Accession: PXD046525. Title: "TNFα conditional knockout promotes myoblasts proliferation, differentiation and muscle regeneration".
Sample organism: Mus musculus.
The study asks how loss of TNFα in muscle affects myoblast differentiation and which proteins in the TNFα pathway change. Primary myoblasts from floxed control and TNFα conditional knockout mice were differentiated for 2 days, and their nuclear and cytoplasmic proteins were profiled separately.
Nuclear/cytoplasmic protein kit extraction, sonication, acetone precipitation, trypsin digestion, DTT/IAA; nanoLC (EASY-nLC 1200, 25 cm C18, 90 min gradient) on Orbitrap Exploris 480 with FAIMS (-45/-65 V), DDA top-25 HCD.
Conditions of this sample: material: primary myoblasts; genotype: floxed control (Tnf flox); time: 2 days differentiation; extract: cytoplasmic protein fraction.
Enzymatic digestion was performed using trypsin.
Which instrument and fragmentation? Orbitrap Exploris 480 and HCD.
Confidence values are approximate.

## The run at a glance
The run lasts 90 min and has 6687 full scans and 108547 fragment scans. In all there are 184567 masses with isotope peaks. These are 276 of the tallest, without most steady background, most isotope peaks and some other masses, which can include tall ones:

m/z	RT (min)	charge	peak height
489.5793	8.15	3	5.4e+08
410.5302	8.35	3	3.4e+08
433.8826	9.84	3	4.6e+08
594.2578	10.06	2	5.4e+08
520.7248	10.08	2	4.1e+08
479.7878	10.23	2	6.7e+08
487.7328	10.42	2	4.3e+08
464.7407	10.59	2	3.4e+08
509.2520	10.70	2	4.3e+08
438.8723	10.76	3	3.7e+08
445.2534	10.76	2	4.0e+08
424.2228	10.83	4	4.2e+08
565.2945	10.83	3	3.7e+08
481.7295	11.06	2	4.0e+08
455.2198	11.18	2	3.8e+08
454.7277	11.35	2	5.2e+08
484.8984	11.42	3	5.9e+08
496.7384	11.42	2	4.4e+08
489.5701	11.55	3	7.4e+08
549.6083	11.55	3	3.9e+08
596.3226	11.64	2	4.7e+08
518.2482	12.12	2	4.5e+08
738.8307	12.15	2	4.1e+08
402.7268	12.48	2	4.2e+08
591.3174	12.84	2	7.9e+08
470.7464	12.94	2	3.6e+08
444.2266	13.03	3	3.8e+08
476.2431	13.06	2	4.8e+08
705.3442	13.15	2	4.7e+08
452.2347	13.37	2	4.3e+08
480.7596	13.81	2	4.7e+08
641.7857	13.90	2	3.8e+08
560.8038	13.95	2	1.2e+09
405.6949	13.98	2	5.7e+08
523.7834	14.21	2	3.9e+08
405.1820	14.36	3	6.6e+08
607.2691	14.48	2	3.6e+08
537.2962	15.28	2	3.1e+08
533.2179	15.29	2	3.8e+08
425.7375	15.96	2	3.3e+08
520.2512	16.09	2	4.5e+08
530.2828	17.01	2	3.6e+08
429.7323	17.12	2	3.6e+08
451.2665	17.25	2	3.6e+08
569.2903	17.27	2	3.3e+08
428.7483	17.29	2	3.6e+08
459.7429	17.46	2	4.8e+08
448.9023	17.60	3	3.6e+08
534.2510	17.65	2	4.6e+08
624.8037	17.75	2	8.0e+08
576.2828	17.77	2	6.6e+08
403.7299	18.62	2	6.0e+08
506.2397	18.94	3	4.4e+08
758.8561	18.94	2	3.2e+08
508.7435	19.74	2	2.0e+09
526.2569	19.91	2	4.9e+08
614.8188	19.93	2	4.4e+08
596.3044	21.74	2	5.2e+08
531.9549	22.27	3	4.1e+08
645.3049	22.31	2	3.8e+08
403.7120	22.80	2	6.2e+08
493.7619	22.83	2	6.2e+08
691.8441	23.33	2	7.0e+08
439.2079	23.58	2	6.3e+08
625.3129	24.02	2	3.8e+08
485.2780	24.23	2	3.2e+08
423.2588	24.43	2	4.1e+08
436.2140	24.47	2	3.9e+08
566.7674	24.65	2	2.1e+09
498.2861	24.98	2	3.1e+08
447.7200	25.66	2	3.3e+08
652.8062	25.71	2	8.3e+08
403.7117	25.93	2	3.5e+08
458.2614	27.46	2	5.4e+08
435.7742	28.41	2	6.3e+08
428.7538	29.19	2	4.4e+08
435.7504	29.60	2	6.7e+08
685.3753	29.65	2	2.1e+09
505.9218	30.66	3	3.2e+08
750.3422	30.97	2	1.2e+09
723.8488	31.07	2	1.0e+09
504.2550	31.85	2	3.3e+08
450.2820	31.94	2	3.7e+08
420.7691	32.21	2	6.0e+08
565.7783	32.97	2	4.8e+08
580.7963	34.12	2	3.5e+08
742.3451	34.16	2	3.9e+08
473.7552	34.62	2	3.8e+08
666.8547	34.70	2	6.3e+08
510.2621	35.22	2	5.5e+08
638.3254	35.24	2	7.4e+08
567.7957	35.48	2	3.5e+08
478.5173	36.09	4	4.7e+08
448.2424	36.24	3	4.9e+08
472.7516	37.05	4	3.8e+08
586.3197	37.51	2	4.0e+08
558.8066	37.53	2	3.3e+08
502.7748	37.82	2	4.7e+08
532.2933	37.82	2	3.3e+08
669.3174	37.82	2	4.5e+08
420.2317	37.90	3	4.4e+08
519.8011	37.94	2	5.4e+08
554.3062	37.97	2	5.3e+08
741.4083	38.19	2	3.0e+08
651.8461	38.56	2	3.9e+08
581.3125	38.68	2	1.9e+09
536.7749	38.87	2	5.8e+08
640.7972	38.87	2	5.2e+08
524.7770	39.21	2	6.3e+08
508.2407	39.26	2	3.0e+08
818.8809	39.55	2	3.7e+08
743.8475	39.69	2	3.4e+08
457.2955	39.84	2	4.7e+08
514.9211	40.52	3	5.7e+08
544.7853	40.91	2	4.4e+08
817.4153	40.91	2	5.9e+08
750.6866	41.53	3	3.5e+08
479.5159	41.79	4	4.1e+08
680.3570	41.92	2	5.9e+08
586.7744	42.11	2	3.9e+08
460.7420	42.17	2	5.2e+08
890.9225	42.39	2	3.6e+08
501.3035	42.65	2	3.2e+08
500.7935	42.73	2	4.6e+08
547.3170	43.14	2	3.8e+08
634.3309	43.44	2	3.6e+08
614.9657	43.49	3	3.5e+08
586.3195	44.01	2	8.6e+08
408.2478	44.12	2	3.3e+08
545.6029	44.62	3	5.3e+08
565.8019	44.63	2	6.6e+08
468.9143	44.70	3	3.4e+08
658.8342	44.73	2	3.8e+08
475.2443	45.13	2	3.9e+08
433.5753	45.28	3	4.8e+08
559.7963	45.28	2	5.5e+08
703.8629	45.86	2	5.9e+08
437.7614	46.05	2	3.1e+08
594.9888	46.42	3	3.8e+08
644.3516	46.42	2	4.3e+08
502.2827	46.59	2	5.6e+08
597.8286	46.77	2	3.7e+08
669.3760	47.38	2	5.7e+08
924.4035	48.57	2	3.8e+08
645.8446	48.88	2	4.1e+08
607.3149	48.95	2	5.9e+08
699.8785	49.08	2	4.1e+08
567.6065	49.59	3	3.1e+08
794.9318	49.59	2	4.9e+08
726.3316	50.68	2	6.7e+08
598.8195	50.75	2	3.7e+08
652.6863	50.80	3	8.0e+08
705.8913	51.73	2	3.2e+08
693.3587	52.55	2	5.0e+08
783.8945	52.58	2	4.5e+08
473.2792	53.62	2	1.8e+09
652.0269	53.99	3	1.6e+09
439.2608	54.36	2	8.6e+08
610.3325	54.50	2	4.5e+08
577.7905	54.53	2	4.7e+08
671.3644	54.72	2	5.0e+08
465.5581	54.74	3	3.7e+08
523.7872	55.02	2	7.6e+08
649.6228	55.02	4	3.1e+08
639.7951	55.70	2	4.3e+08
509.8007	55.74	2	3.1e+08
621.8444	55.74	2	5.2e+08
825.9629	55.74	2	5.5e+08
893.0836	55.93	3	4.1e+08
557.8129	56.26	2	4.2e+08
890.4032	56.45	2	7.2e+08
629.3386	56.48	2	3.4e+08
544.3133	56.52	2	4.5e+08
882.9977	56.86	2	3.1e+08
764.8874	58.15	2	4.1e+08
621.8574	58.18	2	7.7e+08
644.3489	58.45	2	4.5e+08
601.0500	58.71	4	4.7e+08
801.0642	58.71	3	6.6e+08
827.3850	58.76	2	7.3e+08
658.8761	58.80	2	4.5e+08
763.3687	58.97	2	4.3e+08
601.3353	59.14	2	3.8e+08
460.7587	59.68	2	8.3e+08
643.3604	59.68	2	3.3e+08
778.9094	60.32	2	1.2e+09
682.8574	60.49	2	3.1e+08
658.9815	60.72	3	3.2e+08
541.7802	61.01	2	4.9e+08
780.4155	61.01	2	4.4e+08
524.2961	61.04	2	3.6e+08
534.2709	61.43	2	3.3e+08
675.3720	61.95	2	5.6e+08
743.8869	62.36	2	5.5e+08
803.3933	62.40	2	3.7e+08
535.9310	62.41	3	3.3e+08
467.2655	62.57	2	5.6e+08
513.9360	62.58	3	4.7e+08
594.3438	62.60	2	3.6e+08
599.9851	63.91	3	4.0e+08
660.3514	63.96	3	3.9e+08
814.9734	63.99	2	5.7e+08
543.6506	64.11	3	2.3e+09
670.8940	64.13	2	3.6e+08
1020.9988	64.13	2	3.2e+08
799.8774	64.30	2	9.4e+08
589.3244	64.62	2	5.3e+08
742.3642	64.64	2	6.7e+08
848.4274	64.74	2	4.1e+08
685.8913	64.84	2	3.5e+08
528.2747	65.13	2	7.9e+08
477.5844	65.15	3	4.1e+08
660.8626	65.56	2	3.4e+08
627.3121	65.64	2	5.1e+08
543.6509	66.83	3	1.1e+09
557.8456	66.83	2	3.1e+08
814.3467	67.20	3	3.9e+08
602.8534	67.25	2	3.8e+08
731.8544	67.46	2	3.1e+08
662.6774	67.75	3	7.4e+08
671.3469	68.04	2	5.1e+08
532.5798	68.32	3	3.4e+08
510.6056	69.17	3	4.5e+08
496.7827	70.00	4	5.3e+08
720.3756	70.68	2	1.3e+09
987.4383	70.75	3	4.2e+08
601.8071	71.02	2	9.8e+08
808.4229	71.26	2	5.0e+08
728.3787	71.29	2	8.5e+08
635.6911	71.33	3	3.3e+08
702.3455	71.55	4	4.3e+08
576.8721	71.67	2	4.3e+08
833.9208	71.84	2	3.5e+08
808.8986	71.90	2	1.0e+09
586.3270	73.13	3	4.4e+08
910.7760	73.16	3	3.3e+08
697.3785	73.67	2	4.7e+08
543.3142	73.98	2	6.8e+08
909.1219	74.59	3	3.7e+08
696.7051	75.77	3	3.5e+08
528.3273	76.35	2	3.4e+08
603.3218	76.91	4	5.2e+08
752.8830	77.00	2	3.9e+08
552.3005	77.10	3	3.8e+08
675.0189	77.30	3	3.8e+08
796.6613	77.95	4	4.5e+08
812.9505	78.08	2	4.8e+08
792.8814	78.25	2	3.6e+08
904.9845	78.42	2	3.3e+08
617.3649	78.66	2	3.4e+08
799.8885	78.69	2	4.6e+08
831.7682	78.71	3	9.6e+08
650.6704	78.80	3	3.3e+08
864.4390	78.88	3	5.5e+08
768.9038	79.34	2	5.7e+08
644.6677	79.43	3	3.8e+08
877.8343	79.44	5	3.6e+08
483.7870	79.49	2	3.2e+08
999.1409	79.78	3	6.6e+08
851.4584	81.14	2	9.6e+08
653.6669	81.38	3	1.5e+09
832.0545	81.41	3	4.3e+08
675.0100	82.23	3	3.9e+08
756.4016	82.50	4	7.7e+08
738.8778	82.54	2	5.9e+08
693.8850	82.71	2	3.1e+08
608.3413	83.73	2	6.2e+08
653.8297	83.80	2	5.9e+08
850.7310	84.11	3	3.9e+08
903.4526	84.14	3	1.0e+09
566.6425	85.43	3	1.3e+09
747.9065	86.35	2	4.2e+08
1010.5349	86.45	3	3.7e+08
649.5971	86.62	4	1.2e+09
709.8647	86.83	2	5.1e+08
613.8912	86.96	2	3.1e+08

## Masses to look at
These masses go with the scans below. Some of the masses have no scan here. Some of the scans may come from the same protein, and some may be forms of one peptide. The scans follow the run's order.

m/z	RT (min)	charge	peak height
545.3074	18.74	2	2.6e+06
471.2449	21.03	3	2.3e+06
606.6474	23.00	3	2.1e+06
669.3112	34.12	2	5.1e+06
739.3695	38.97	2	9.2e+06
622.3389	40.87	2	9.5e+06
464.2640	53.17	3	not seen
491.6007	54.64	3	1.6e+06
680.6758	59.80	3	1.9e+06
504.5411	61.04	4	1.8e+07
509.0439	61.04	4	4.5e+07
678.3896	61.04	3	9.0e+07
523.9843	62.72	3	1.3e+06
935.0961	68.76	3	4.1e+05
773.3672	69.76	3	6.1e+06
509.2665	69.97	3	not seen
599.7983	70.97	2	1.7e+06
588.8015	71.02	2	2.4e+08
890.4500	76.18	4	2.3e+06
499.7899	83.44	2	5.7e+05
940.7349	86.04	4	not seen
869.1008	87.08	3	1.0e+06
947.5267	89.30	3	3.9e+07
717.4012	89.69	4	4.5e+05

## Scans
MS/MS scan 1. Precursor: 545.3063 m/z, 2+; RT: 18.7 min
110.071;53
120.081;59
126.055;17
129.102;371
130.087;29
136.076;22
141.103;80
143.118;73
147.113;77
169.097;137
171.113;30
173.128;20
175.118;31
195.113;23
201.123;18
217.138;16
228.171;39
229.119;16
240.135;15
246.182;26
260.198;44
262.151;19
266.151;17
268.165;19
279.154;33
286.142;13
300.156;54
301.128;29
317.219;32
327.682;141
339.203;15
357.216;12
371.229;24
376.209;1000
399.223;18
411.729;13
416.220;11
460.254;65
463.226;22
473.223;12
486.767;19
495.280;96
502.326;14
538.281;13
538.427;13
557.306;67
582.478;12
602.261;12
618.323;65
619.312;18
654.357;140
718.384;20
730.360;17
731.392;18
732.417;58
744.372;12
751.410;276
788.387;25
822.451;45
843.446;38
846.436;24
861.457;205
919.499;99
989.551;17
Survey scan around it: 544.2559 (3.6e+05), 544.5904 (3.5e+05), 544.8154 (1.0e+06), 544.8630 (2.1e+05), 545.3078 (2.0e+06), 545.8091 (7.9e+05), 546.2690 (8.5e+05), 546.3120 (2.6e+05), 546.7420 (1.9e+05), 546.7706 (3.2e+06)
Hits:
1. AVPAPPPTSPR (very high)
Fragment matches:
141.103 → int. PA-CO
143.118 → a2+
169.097 → int. PA
171.113 → b2+
175.118 → y1+
195.113 → int. PP
266.151 → int. PAP
268.165 → b3+
279.154 → y5++
286.142 → int. PTS
327.682 → y6++
339.203 → b4+
376.209 → y7++
411.729 → y8++
460.254 → y4+
557.306 → y5+
654.357 → y6+
751.410 → y7+
822.451 → y8+
919.499 → y9+

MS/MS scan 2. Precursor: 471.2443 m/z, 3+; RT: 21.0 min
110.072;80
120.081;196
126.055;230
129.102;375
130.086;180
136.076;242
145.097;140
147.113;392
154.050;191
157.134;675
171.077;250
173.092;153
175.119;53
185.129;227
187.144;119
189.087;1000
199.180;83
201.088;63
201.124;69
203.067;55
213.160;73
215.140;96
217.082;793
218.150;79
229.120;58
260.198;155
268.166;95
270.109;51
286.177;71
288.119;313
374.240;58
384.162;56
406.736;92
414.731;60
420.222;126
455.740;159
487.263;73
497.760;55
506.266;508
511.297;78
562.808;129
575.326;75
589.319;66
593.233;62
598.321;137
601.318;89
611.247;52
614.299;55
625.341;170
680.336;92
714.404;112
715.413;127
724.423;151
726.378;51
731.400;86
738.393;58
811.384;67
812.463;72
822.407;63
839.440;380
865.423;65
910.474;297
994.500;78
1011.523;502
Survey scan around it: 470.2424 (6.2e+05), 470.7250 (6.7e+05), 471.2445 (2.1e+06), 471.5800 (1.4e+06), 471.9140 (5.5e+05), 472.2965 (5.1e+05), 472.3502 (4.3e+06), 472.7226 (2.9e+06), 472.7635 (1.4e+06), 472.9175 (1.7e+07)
Hits:
1. SEAITADVNHNLK (very high)
Fragment matches:
110.072 → Imm-H
129.102 → y1-H2O+
130.086 → y1-NH3+
145.097 → int. TA-CO
147.113 → y1+
157.134 → int. AI-CO
173.092 → int. TA
185.129 → int. AI
187.144 → int. IT-CO
189.087 → a2+
201.088 → int. EA
215.140 → int. IT
217.082 → b2+
260.198 → y2+
268.166 → int. AIT-H2O
270.109 → b3-H2O+
286.177 → int. AIT
288.119 → b3+
374.240 → y3+
420.222 → y7++
455.740 → y8++
506.266 → y9++
511.297 → y4+
562.808 → y10++
589.319 → y11-H2O++
598.321 → y11++
625.341 → y5+
822.407 → y7-NH3+
839.440 → y7+
910.474 → y8+
994.500 → y9-NH3+
1011.523 → y9+

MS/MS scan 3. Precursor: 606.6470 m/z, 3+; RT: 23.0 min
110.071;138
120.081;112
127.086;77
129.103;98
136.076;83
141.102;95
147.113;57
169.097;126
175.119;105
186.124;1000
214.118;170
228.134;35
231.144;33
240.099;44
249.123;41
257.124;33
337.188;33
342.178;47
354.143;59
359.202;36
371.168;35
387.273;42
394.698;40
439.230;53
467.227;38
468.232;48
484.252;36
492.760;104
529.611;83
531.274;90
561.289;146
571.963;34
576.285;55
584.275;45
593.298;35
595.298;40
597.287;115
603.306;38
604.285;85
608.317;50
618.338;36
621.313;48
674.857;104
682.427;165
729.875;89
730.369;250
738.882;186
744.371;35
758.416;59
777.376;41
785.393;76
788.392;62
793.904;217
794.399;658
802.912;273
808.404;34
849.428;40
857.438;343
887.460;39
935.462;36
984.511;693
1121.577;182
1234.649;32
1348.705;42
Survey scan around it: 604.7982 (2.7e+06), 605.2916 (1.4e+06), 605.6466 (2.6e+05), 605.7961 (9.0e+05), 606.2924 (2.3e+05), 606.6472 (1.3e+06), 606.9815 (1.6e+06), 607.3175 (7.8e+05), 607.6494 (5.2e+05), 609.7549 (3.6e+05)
Hits:
1. NVQQNIHPENQELVR (very high)
Fragment matches:
110.071 → Imm-H
175.119 → y1+
186.124 → a2+
214.118 → b2+
228.134 → int. VQ
257.124 → int. QQ
342.178 → b3+
371.168 → int. QQN
387.273 → y3+
484.252 → int. QQNI
492.760 → y8++
561.289 → y9++
584.275 → b5+
674.857 → y11++
729.875 → y12-H2O++
730.369 → y12-NH3++
738.882 → y12++
758.416 → y6+
793.904 → y13-H2O++
794.399 → y13-NH3++
802.912 → y13++
887.460 → y7+
984.511 → y8+
1121.577 → y9+
1234.649 → y10+
1348.705 → y11+

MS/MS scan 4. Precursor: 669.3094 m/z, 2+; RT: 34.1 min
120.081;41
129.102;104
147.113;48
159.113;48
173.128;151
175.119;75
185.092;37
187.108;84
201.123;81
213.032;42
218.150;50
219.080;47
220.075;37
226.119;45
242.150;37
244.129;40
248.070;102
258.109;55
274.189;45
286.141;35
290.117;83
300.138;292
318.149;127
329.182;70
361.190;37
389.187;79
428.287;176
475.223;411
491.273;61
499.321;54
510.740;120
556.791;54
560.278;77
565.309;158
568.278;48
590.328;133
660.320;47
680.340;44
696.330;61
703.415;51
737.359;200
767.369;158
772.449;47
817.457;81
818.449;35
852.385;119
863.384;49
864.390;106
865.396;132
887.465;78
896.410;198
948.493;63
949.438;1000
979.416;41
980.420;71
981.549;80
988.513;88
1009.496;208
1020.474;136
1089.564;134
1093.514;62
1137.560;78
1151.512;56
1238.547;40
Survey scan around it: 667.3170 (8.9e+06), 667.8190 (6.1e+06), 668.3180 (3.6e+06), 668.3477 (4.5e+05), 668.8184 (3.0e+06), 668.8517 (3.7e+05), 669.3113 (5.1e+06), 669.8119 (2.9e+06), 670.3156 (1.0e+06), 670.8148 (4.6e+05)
Hits:
1. VSMAPDGN(deam)GGLYR (very high)
Fragment matches:
159.113 → a2+
175.119 → y1+
187.108 → b2+
219.080 → int. SM
290.117 → int. SMA
300.138 → b3-H2O+
318.149 → b3+
361.190 → a4+
389.187 → b4+
475.223 → y9++
510.740 → y10++
565.309 → y5+
680.340 → y6+
737.359 → y7+
852.385 → y8+
949.438 → y9+
1020.474 → y10+
1151.512 → y11+
1238.547 → y12+

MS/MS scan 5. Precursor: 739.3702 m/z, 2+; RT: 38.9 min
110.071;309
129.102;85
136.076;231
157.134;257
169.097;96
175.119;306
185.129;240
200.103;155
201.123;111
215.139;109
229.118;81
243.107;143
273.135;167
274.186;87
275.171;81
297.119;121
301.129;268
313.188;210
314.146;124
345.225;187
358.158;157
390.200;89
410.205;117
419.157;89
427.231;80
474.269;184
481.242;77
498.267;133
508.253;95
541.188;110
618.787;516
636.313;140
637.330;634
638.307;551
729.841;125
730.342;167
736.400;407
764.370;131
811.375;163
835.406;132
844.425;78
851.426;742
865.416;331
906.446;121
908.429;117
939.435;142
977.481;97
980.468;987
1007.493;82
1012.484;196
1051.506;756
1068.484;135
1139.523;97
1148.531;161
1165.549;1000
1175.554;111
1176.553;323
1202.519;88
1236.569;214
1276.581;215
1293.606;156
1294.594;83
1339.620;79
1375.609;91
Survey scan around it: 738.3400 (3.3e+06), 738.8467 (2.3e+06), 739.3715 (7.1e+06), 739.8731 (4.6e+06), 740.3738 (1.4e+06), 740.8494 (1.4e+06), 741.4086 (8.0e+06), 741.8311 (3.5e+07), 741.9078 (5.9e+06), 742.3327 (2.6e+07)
Hits:
1. LAQNAEDVYEAVR (very high)
Fragment matches:
136.076 → Imm-Y
157.134 → a2+
175.119 → y1+
185.129 → b2+
200.103 → int. AQ
243.107 → int. QN
274.186 → y2+
313.188 → b3+
314.146 → int. AQN
345.225 → y3+
410.205 → b4-NH3+
427.231 → b4+
474.269 → y4+
481.242 → b5-NH3+
498.267 → b5+
637.330 → y5+
638.307 → y11-H2O++
736.400 → y6+
851.426 → y7+
980.468 → y8+
1051.506 → y9+
1148.531 → y10-NH3+
1165.549 → y10+
1276.581 → y11-NH3+
1293.606 → y11+

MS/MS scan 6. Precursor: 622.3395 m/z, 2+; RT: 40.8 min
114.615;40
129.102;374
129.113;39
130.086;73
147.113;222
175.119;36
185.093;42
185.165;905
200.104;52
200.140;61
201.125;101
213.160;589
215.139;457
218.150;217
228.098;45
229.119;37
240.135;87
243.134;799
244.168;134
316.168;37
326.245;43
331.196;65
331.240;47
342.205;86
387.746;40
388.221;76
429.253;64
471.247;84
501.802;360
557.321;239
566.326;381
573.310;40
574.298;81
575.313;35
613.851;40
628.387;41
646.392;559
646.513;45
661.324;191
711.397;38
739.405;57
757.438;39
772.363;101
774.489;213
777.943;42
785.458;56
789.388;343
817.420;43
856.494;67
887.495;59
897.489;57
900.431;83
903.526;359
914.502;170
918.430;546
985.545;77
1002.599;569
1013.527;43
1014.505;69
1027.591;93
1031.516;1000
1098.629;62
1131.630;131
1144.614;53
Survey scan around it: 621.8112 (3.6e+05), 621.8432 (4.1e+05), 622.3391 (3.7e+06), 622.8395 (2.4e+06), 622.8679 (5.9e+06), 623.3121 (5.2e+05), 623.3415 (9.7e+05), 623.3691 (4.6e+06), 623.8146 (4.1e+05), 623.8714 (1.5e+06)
Hits:
1. VIIEQSWGSPK (very high)
Fragment matches:
129.102 → y1-H2O+
130.086 → y1-NH3+
147.113 → y1+
185.093 → int. SP
185.165 → a2+
213.160 → b2+
215.139 → int. IE-CO
243.134 → int. IE
244.168 → y2+
326.245 → b3+
331.196 → y3+
388.221 → y4+
566.326 → b5-NH3+
574.298 → y5+
661.324 → y6+
772.363 → y7-NH3+
789.388 → y7+
900.431 → y8-H2O+
918.430 → y8+
1014.505 → y9-NH3+
1031.516 → y9+
1144.614 → y10+

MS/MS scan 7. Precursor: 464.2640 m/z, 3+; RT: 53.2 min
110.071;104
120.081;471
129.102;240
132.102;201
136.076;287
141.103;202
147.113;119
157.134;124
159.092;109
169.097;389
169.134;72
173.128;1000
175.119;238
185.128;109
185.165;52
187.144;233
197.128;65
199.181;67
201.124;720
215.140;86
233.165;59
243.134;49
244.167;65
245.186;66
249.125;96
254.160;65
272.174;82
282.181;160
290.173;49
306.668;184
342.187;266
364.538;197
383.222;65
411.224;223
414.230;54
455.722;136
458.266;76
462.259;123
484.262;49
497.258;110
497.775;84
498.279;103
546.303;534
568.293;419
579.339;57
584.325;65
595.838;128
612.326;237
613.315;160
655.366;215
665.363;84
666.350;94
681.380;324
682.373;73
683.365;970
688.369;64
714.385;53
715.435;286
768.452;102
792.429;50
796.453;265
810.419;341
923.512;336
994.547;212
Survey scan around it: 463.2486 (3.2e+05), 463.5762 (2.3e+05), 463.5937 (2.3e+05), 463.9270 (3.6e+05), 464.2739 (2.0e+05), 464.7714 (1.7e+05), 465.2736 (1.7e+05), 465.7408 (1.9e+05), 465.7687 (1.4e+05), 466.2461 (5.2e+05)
Hits:
1. SIVPALEIANAHR (very high)
Fragment matches:
110.071 → Imm-H
141.103 → int. PA-CO
157.134 → int. AL-CO
169.097 → int. PA
169.134 → int. VP-CO
173.128 → a2+
175.119 → y1+
185.128 → int. AL
197.128 → int. VP
201.124 → b2+
215.140 → int. LE-CO
243.134 → int. LE
282.181 → b3-H2O+
364.538 → y10+++
383.222 → y3+
411.224 → int. PALE
458.266 → precursor-H2O+++
462.259 → y8++
497.258 → y4+
497.775 → y9++
498.279 → y9++ isotope
546.303 → y10++
568.293 → y5+
595.838 → y11++
681.380 → y6+
810.419 → y7+
923.512 → y8+
994.547 → y9+

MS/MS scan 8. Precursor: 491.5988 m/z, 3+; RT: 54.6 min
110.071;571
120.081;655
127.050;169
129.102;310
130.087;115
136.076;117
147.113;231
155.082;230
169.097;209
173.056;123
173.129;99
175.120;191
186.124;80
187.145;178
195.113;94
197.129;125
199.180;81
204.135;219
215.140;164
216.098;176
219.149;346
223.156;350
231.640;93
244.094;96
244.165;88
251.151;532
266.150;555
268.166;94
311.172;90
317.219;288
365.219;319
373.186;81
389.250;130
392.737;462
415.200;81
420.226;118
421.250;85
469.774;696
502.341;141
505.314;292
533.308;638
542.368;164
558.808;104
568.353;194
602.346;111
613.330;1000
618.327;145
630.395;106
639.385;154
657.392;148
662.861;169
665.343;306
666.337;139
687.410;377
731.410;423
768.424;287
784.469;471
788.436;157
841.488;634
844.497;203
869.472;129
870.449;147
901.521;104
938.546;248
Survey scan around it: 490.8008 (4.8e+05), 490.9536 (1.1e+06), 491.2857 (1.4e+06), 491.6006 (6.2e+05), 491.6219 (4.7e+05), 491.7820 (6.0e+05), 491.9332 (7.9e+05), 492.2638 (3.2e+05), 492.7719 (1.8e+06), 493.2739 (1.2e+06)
Hits: not identified

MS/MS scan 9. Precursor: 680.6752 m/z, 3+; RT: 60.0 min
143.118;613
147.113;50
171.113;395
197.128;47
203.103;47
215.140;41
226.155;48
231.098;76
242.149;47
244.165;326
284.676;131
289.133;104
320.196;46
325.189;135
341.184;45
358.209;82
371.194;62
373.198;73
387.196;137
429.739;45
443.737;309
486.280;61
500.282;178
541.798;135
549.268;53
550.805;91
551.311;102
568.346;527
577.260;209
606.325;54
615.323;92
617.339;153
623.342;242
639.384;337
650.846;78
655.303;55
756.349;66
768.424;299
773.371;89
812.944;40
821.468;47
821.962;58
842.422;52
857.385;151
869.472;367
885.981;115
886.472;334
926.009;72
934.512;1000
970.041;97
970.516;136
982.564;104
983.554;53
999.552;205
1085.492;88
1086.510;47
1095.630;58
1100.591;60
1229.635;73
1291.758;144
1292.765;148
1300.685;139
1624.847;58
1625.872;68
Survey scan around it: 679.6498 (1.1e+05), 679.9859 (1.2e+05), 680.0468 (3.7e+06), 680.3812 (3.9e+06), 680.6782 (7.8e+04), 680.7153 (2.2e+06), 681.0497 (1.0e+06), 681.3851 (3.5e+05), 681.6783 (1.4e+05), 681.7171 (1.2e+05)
Hits:
1. IQEITEQLDITTSEYEK (high)
Fragment matches:
147.113 → y1+
242.149 → b2+
371.194 → b3+
655.303 → y5+
756.349 → y6+
842.422 → b7+
857.385 → y7+
1085.492 → y9+

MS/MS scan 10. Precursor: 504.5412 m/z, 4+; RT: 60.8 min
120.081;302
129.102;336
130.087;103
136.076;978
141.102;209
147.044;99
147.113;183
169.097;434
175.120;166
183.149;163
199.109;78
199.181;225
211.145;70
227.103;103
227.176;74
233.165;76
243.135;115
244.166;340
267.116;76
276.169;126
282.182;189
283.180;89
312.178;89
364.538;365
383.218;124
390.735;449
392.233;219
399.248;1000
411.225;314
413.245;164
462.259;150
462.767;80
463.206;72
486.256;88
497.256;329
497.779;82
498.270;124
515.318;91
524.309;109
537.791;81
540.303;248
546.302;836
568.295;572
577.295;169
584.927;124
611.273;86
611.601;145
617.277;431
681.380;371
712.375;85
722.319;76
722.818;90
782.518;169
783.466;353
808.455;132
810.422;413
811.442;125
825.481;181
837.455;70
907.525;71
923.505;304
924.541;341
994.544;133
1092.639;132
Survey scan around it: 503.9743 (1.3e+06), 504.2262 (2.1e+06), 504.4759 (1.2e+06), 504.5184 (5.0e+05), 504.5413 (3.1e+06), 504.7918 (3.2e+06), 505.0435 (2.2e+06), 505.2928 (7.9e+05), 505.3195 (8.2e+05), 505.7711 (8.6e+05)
Relative to scan 7, this peptide measures about 624.37 Da heavier. Shared peaks include scan 7's y6+, y7+, y8+, y8++, y9+, y9++, y10++ and y10+++. Moved by the same mass: scan 7's b2+ to 825.481 (b8+ here).
Hits:
1. KISSVQS(-h2o)IVPALEIANAHR (moderate)
2. KIS(-h2o)SVQSIVPALEIANAHR (very low)
3. KISS(-h2o)VQSIVPALEIANAHR (very low)
The site of the modification is ambiguous.
Fragment matches for the first candidate:
175.120 → y1+
282.182 → int. S(-h2o)IV
312.178 → y2+
364.538 → y10+++
383.218 → y3+
411.225 → int. PALE
413.245 → b8++
462.259 → y8++
497.256 → y4+
497.779 → y9++
515.318 → b5+
524.309 → int. PALEI
537.791 → y10-NH3++
546.302 → y10++
568.295 → y5+
681.380 → y6+
808.455 → b8-NH3+
810.422 → y7+
825.481 → b8+
907.525 → b9-NH3+
923.505 → y8+
924.541 → b9+
994.544 → y9+
1092.639 → b11+

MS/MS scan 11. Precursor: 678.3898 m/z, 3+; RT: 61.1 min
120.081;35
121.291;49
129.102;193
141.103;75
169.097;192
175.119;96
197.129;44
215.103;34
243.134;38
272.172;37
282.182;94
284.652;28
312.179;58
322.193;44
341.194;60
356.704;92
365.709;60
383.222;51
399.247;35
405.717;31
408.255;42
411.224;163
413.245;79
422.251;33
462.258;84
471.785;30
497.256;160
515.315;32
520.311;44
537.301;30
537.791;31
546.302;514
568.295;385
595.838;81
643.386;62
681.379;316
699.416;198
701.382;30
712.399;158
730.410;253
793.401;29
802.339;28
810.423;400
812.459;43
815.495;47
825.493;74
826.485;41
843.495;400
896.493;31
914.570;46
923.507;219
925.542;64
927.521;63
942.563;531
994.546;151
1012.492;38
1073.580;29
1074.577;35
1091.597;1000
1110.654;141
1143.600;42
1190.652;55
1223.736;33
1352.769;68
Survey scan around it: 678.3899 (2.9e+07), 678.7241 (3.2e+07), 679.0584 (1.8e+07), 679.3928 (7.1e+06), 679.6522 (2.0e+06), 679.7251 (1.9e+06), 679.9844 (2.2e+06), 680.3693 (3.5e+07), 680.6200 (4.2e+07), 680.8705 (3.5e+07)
Compared with scan 7, this peptide measures about 642.38 Da heavier. The peaks in common include that scan's y5+, y6+, y7+, y8+, y8++, y9+, y10++ and y11++. Moved by the same mass: that scan's b2+ to 843.495 (b8+ here).
Hits:
1. KISSVQSIVPALEIANAHR (very high)
Fragment matches:
141.103 → int. PA-CO
169.097 → int. PA
175.119 → y1+
197.129 → int. VP
243.134 → int. LE
282.182 → int. PAL
284.652 → y5++
312.179 → y2+
322.193 → b6++
341.194 → y6++
356.704 → b7-H2O++
365.709 → b7++
405.717 → y7++
411.224 → int. PALE
413.245 → b8-H2O++
422.251 → b8++
462.258 → y8++
471.785 → b9++
497.256 → y4+
515.315 → b5+
520.311 → b10++
537.301 → y10-H2O++
537.791 → y10-NH3++
546.302 → y10++
568.295 → y5+
595.838 → y11++
681.379 → y6+
712.399 → b7-H2O+
730.410 → b7+
793.401 → y7-NH3+
810.423 → y7+
815.495 → a8+
843.495 → b8+
896.493 → y17++
914.570 → a9+
923.507 → y8+
925.542 → b9-NH3+
942.563 → b9+
994.546 → y9+
1073.580 → y10-H2O+
1074.577 → y10-NH3+
1091.597 → y10+
1110.654 → b11+
1223.736 → b12+
1352.769 → b13+

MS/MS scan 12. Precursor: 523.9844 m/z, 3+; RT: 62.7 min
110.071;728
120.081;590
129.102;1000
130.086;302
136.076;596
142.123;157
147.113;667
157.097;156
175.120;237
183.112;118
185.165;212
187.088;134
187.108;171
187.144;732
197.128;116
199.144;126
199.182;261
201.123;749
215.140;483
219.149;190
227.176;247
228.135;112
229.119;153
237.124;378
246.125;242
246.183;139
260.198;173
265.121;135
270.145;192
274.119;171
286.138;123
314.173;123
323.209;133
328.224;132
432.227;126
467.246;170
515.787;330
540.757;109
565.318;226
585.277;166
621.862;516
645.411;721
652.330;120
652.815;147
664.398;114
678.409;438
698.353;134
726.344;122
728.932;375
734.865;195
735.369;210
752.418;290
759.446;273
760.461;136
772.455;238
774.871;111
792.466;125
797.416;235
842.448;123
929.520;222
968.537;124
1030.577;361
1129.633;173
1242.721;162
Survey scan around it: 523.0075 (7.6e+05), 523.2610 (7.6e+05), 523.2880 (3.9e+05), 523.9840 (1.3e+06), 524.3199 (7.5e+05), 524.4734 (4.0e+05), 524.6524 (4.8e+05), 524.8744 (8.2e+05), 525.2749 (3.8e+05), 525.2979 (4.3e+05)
Hits:
1. ITILVTHQLQYLK (very high)
Fragment matches:
110.071 → Imm-H
129.102 → y1-H2O+
130.086 → y1-NH3+
136.076 → Imm-Y
147.113 → y1+
183.112 → int. VT-H2O
187.144 → a2+
197.128 → b2-H2O+
199.182 → int. IL-CO
201.123 → int. VT
215.140 → b2+
227.176 → int. IL
260.198 → y2+
328.224 → b3+
515.787 → y8++
565.318 → y9++
621.862 → y10++
664.398 → y5+
678.409 → y11++
728.932 → y12++
760.461 → b7-H2O+
792.466 → y6+
929.520 → y7+
1030.577 → y8+
1129.633 → y9+
1242.721 → y10+

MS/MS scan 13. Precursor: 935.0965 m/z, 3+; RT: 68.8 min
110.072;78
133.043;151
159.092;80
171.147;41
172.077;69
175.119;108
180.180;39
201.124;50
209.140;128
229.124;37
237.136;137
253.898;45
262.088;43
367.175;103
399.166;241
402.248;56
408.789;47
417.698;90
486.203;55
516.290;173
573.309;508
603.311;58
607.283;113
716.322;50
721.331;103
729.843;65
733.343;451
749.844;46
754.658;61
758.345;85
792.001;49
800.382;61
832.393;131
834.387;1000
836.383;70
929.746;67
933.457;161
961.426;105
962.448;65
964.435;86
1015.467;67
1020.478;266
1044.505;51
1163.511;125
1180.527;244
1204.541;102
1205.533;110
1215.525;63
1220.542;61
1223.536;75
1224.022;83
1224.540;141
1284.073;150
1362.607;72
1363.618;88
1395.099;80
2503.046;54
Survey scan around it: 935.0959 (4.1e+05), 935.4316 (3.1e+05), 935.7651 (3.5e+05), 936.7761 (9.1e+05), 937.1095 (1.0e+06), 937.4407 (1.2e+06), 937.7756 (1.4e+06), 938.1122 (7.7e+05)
Hits:
1. HVTENRDDVFLDGTGWEGGDEWIR (high)
Fragment matches:
110.072 → Imm-H
159.092 → Imm-W
175.119 → y1+
209.140 → a2+
237.136 → b2+
417.698 → b7-H2O++
607.283 → b10++
721.331 → b12++
749.844 → b13++
758.345 → y6-NH3+
800.382 → b14++
832.393 → y7+
834.387 → b7-H2O+
961.426 → y8+
1204.541 → y10+
1224.540 → y21-H2O++
1284.073 → y22++
1362.607 → y12+
1363.618 → y12+ isotope

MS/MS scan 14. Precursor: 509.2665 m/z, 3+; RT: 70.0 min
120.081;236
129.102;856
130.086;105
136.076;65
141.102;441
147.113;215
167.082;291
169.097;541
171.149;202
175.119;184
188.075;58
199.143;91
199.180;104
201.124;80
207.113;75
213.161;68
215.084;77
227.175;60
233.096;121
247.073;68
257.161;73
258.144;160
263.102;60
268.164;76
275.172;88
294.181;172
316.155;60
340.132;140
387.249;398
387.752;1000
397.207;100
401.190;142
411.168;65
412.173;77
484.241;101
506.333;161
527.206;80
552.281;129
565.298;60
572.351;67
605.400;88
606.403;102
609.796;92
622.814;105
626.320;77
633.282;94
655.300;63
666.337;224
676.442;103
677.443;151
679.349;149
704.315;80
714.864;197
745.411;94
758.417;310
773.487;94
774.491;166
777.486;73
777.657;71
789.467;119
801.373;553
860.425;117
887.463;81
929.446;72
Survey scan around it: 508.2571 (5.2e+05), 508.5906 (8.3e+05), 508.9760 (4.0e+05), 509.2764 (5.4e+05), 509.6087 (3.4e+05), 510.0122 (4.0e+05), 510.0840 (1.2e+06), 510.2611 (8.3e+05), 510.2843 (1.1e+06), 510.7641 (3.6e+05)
Hits:
1. PALDSLKPANEDQK (very high)
Fragment matches:
129.102 → y1-H2O+
130.086 → y1-NH3+
141.102 → a2+
147.113 → y1+
169.097 → b2+
257.161 → y2-H2O+
258.144 → y2-NH3+
275.172 → y2+
397.207 → b4+
401.190 → y7++
484.241 → b5+
527.206 → int. PANED
565.298 → y10++
622.814 → y11++
626.320 → b12++
633.282 → y5+
679.349 → y12++
704.315 → y6+
714.864 → y13++
801.373 → y7+

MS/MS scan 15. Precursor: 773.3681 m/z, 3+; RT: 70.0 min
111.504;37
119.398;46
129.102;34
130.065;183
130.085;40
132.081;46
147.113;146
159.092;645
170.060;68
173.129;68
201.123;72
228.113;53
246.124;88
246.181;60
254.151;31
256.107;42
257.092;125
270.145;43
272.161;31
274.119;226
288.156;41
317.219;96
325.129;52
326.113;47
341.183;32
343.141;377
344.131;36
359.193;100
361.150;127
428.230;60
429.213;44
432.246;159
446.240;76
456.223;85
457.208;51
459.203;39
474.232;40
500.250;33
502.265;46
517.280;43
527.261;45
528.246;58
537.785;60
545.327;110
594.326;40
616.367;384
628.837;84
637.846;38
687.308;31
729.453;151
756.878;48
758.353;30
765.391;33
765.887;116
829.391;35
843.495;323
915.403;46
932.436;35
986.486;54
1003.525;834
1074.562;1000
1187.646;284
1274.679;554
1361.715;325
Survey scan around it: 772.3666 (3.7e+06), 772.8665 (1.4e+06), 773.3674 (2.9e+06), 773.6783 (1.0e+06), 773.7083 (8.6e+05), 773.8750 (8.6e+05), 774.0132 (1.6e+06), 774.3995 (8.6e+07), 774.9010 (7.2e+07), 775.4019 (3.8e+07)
Hits:
1. DQEQLQAWESEGLSQISQNK (low)
Fragment matches:
129.102 → y1-H2O+
130.085 → y1-NH3+
147.113 → y1+
159.092 → Imm-W
359.193 → y6++

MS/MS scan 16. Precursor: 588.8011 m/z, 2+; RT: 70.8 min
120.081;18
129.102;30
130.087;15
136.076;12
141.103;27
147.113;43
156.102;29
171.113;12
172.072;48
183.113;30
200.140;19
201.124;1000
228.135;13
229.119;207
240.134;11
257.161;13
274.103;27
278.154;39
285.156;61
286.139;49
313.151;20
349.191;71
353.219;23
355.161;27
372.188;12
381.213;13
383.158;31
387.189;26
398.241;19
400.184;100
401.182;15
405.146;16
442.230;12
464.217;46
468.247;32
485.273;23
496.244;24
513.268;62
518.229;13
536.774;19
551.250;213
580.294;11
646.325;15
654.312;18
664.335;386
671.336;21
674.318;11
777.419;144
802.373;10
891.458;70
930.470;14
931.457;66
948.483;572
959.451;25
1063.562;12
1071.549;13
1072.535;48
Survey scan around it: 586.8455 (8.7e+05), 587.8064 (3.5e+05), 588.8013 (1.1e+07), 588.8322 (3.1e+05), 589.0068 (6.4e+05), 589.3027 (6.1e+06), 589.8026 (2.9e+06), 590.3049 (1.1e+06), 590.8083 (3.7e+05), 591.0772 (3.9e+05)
Hits:
1. DIGNIISDAMK (very high)
Fragment matches:
129.102 → y1-H2O+
130.087 → y1-NH3+
147.113 → y1+
171.113 → int. IG
172.072 → int. GN
200.140 → int. NI-CO
201.124 → a2+
228.135 → int. NI
229.119 → b2+
274.103 → int. SDA
278.154 → y2+
285.156 → int. IGN
286.139 → b3+
349.191 → y3+
372.188 → a4+
383.158 → b4-NH3+
387.189 → int. ISDA
398.241 → int. IGNI
400.184 → b4+
405.146 → int. SDAM
464.217 → y4+
485.273 → a5+
496.244 → b5-NH3+
513.268 → b5+
551.250 → y5+
646.325 → y6-H2O+
664.335 → y6+
777.419 → y7+
891.458 → y8+
930.470 → y9-H2O+
931.457 → y9-NH3+
948.483 → y9+

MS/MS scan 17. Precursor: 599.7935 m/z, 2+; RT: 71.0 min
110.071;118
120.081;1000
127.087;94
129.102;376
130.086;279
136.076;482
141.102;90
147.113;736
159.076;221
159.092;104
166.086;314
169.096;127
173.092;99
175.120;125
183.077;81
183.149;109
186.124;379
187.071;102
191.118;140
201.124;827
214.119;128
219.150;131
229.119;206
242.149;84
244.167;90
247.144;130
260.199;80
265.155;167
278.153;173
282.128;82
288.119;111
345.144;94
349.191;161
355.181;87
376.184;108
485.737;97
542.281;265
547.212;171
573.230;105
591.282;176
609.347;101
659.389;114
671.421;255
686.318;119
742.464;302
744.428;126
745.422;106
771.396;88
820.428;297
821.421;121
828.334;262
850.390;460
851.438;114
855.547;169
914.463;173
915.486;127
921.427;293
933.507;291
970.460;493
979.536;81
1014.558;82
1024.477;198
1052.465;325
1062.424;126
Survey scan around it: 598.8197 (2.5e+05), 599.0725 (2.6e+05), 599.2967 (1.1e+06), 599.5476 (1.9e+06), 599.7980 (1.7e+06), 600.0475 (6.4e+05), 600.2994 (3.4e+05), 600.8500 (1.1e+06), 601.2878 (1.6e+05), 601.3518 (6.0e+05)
Relative to scan 16, the neutral mass is about 21.98 Da heavier. The peaks in common include scan 16's b2+, y1+, y2+ and y3+. Shifted by that mass: that scan's y5+ to 573.230, y6+ to 686.318, y9+ to 970.460.
Hits:
1. DIGNIISDAMK with a sodium ion in place of a proton (+21.982 Da); the site is not settled (high)
Fragment matches:
129.102 → y1-H2O+
130.086 → y1-NH3+
147.113 → y1+
201.124 → a2+
229.119 → b2+
278.153 → y2+
349.191 → y3+
485.737 → y9++
542.281 → y10++
573.230 → y5+
591.282 → precursor-NH3++
686.318 → y6+
850.390 → b8+
921.427 → b9+
970.460 → y9+
1024.477 → a10+
1052.465 → b10+

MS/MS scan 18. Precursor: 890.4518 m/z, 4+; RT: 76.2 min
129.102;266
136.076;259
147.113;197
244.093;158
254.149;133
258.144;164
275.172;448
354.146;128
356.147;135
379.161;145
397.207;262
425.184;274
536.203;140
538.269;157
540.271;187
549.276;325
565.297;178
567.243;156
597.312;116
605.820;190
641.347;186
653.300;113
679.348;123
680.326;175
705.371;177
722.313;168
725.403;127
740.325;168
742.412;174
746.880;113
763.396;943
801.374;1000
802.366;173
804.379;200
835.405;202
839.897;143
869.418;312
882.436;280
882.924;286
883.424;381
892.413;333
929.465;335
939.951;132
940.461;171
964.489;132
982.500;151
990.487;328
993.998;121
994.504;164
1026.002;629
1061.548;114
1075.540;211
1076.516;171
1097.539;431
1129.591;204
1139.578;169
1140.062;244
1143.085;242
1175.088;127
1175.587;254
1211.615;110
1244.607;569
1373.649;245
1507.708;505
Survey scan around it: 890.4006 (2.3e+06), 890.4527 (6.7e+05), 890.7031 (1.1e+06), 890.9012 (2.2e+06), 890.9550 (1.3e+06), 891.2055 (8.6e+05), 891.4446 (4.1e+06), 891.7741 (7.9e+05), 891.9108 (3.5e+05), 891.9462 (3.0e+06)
Hits:
1. QSKPVTTPEEIAQVATISAN(deam)GDKDIGNIISDAM(ox)K (high)
Fragment matches:
129.102 → y1-H2O+
147.113 → y1+
244.093 → int. AN(deam)G
356.147 → int. PEE
397.207 → y7++
540.271 → b10-H2O++
549.276 → b10++
567.243 → y5+
597.312 → b11-NH3++
605.820 → b11++
641.347 → b12++
680.326 → y6+
705.371 → b13++
742.412 → b7+
746.880 → y14++
804.379 → y15++
839.897 → y16++
883.424 → y17++
939.951 → y18++
940.461 → y18++ isotope
964.489 → y9+
990.487 → y19++
993.998 → y20-CH4SO++
994.504 → y20-CH4SO++ isotope
1026.002 → y20++
1075.540 → y21++
1097.539 → b10+
1139.578 → y22++
1143.085 → y23-CH4SO++
1175.088 → y23++
1175.587 → b23-NH3++

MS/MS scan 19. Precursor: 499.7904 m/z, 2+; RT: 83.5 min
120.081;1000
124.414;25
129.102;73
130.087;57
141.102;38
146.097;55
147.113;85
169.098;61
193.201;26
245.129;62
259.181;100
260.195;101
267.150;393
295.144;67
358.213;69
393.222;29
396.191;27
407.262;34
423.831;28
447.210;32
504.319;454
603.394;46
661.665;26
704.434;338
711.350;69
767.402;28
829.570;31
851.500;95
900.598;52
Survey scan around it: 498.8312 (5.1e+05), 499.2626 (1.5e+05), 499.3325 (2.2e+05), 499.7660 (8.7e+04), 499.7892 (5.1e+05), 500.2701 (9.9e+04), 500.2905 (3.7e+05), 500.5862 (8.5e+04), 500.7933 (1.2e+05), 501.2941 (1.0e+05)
Hits:
1. FFTVPFLK (very high)
Fragment matches:
120.081 → Imm-F
129.102 → y1-H2O+
130.087 → y1-NH3+
147.113 → y1+
245.129 → int. PF
260.195 → y2+
267.150 → a2+
295.144 → b2+
358.213 → int. PFL
396.191 → b3+
407.262 → y3+
504.319 → y4+
603.394 → y5+
704.434 → y6+
851.500 → y7+

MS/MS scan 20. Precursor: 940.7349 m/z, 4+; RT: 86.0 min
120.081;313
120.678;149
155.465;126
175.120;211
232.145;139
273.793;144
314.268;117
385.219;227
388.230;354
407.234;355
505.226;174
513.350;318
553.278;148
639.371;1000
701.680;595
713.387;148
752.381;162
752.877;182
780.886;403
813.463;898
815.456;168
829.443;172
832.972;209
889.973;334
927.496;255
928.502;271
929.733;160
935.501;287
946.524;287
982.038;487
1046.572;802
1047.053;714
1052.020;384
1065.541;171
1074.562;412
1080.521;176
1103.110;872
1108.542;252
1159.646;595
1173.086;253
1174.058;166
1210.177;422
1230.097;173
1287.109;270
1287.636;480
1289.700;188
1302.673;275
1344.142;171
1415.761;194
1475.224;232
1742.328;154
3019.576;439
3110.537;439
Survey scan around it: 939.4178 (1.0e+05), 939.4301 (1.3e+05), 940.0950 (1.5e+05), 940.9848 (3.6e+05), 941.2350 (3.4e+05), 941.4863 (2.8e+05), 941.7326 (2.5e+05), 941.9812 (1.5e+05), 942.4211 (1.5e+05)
Hits: none found

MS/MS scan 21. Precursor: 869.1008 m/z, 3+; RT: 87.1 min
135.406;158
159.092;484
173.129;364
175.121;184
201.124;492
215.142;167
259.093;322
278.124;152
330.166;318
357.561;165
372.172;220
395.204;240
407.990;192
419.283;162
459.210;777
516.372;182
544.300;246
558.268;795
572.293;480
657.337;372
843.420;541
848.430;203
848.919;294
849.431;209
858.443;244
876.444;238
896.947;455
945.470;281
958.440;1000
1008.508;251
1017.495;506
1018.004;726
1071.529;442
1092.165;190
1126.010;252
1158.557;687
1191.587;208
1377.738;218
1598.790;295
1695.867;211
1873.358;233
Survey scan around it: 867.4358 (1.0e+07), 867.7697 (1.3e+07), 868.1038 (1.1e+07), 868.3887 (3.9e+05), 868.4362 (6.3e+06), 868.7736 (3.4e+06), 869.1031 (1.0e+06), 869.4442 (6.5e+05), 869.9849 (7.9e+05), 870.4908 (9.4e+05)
Hits:
1. SLEELPSGPPPETLSLDWVYGYR (very high)
Fragment matches:
159.092 → Imm-W
173.129 → a2+
175.121 → y1+
201.124 → b2+
259.093 → int. EE
330.166 → b3+
395.204 → y3+
459.210 → b4+
544.300 → a5+
558.268 → y4+
572.293 → b5+
657.337 → y5+
843.420 → y6+
848.430 → y14++
896.947 → y15++
958.440 → y7+
1008.508 → y18-H2O++
1017.495 → y18++
1018.004 → y18++ isotope
1071.529 → y8+
1158.557 → y9+
1598.790 → y13+

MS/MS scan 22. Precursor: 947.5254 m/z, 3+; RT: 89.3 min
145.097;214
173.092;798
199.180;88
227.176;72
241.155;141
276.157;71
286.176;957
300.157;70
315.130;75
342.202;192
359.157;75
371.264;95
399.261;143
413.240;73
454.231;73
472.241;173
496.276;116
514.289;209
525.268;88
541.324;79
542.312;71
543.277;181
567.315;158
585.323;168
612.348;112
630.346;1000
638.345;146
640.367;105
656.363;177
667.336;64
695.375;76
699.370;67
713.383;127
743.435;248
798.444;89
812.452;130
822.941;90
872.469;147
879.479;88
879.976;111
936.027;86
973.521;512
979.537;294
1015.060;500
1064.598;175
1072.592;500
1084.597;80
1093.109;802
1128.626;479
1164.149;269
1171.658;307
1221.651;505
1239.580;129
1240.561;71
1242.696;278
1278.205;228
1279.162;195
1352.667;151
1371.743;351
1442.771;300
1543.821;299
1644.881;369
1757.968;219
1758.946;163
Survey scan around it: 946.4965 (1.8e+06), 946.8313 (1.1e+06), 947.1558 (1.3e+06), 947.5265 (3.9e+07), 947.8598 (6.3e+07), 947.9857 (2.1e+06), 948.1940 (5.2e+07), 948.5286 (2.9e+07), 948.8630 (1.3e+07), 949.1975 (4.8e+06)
Hits:
1. TALLDAAGVASLLTTAEAVVTEIPKEEK (very high)
Fragment matches:
145.097 → a2+
173.092 → b2+
199.180 → int. LL-CO
227.176 → int. LL
276.157 → y2+
286.176 → b3+
300.157 → int. LDA
315.130 → int. DAAG
342.202 → int. LLD
371.264 → a4+
399.261 → b4+
413.240 → int. ALLD
496.276 → b5-H2O+
514.289 → b5+
567.315 → b6-H2O+
585.323 → b6+
630.346 → y5+
638.345 → b7-H2O+
656.363 → b7+
695.375 → b8-H2O+
713.383 → b8+
743.435 → y6+
812.452 → b9+
822.941 → y15++
872.469 → y7+
879.479 → y16++
879.976 → y16++ isotope
936.027 → y17++
973.521 → y8+
979.537 → y18++
1015.060 → y19++
1064.598 → y20++
1072.592 → y9+
1084.597 → y21-NH3++
1093.109 → y21++
1128.626 → y22++
1164.149 → y23++
1171.658 → y10+
1221.651 → y24++
1242.696 → y11+
1278.205 → y25++
1371.743 → y12+
1442.771 → y13+
1543.821 → y14+
1644.881 → y15+
1757.968 → y16+

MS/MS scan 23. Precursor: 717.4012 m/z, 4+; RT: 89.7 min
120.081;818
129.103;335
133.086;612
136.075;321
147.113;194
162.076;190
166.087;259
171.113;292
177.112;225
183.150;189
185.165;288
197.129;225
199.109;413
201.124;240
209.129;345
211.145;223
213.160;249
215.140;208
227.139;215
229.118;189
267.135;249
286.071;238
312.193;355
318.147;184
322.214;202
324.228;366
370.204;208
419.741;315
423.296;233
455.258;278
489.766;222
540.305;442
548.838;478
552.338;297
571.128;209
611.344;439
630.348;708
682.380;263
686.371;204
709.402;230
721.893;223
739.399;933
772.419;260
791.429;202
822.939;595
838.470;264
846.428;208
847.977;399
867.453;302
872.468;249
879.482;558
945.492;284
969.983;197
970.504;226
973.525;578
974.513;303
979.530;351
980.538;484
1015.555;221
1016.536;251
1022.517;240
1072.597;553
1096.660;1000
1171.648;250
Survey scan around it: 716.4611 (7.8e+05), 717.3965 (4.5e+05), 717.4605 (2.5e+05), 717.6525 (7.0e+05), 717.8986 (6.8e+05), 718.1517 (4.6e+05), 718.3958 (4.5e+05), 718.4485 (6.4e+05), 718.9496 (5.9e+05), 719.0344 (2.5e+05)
Compared with scan 22, this peptide measures about 26.02 Da heavier. Shared peaks include that scan's y5+, y7+, y8+, y9+, y10+, y15++, y16++ and y18++. Shifted by that mass: that scan's b2+ to 199.109, b3+ to 312.193, b5+ to 540.305, b6+ to 611.344, b7+ to 682.380.
Hits:
1. (+26)-TALLDAAGVASLLTTAEAVVTEIPKEEK (moderate)
Fragment matches:
129.103 → y1-H2O+
147.113 → y1+
171.113 → a2+
199.109 → b2+
312.193 → b3+
540.305 → b5+
611.344 → b6+
630.348 → y5+
682.380 → b7+
686.371 → y12++
721.893 → y13++
739.399 → b8+
772.419 → y14++
822.939 → y15++
838.470 → b9+
872.468 → y7+
879.482 → y16++
973.525 → y8+
979.530 → y18++
1072.597 → y9+
1171.648 → y10+

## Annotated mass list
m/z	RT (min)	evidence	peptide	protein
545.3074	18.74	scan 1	AVPAPPPTSPR	Htra2
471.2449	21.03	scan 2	SEAITADVNHNLK	Uap1
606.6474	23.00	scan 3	NVQQNIHPENQELVR	Rnf170
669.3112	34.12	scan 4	VSMAPDGN(deam)GGLYR	Uap1
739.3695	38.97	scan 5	LAQNAEDVYEAVR	Htra2
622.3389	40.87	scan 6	VIIEQSWGSPK	Hspd1
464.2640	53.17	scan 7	SIVPALEIANAHR	Hspd1
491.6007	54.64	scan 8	unlabelled	-
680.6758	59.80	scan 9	IQEITEQLDITTSEYEK	Hspd1
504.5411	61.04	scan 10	KISSVQS(-h2o)IVPALEIANAHR (site uncertain)	Hspd1
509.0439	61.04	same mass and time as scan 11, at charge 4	KISSVQSIVPALEIANAHR	Hspd1
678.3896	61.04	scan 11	KISSVQSIVPALEIANAHR	Hspd1
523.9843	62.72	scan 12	ITILVTHQLQYLK	Abcc4
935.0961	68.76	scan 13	HVTENRDDVFLDGTGWEGGDEWIR	Avl9
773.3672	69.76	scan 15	DQEQLQAWESEGLSQISQNK (uncertain)	Uap1, if the peptide is right
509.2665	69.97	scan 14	PALDSLKPANEDQK	Hspd1
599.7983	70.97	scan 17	DIGNIISDAMK, carrying a sodium ion in place of a proton (+21.982 Da) at an undetermined site	Hspd1
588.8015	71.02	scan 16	DIGNIISDAMK	Hspd1
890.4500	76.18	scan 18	QSKPVTTPEEIAQVATISAN(deam)GDKDIGNIISDAM(ox)K	Hspd1
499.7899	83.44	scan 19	FFTVPFLK	Uap1
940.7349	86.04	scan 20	unlabelled	-
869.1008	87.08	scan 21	SLEELPSGPPPETLSLDWVYGYR	Eml3
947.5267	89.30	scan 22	TALLDAAGVASLLTTAEAVVTEIPKEEK	Hspd1
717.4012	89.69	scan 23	(+26)-TALLDAAGVASLLTTAEAVVTEIPKEEK (uncertain)	Hspd1, if the peptide is right

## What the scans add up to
- Scans 1 and 5: 2 peptides of Serine protease HTRA2, mitochondrial (Htra2, Q9JIY5). These scans cover residues 134-144 and 420-432 of its 458 residues.
- Scans 2, 4 and 19: 3 peptides of UDP-N-acetylhexosamine pyrophosphorylase (Uap1, Q91YN5). These scans cover residues 216-228, 332-339 and 460-472 of its 522 residues. Scan 15 may belong here too.
- Scans 6, 7, 9, 10, 11, 14, 16, 17, 18 and 22: 8 peptides of 60 kDa heat shock protein, mitochondrial (Hspd1, P63038). These scans cover residues 62-72, 158-191, 250-268, 371-387, 449-462 and 527-554 of its 573 residues. Scan 23 may belong here too.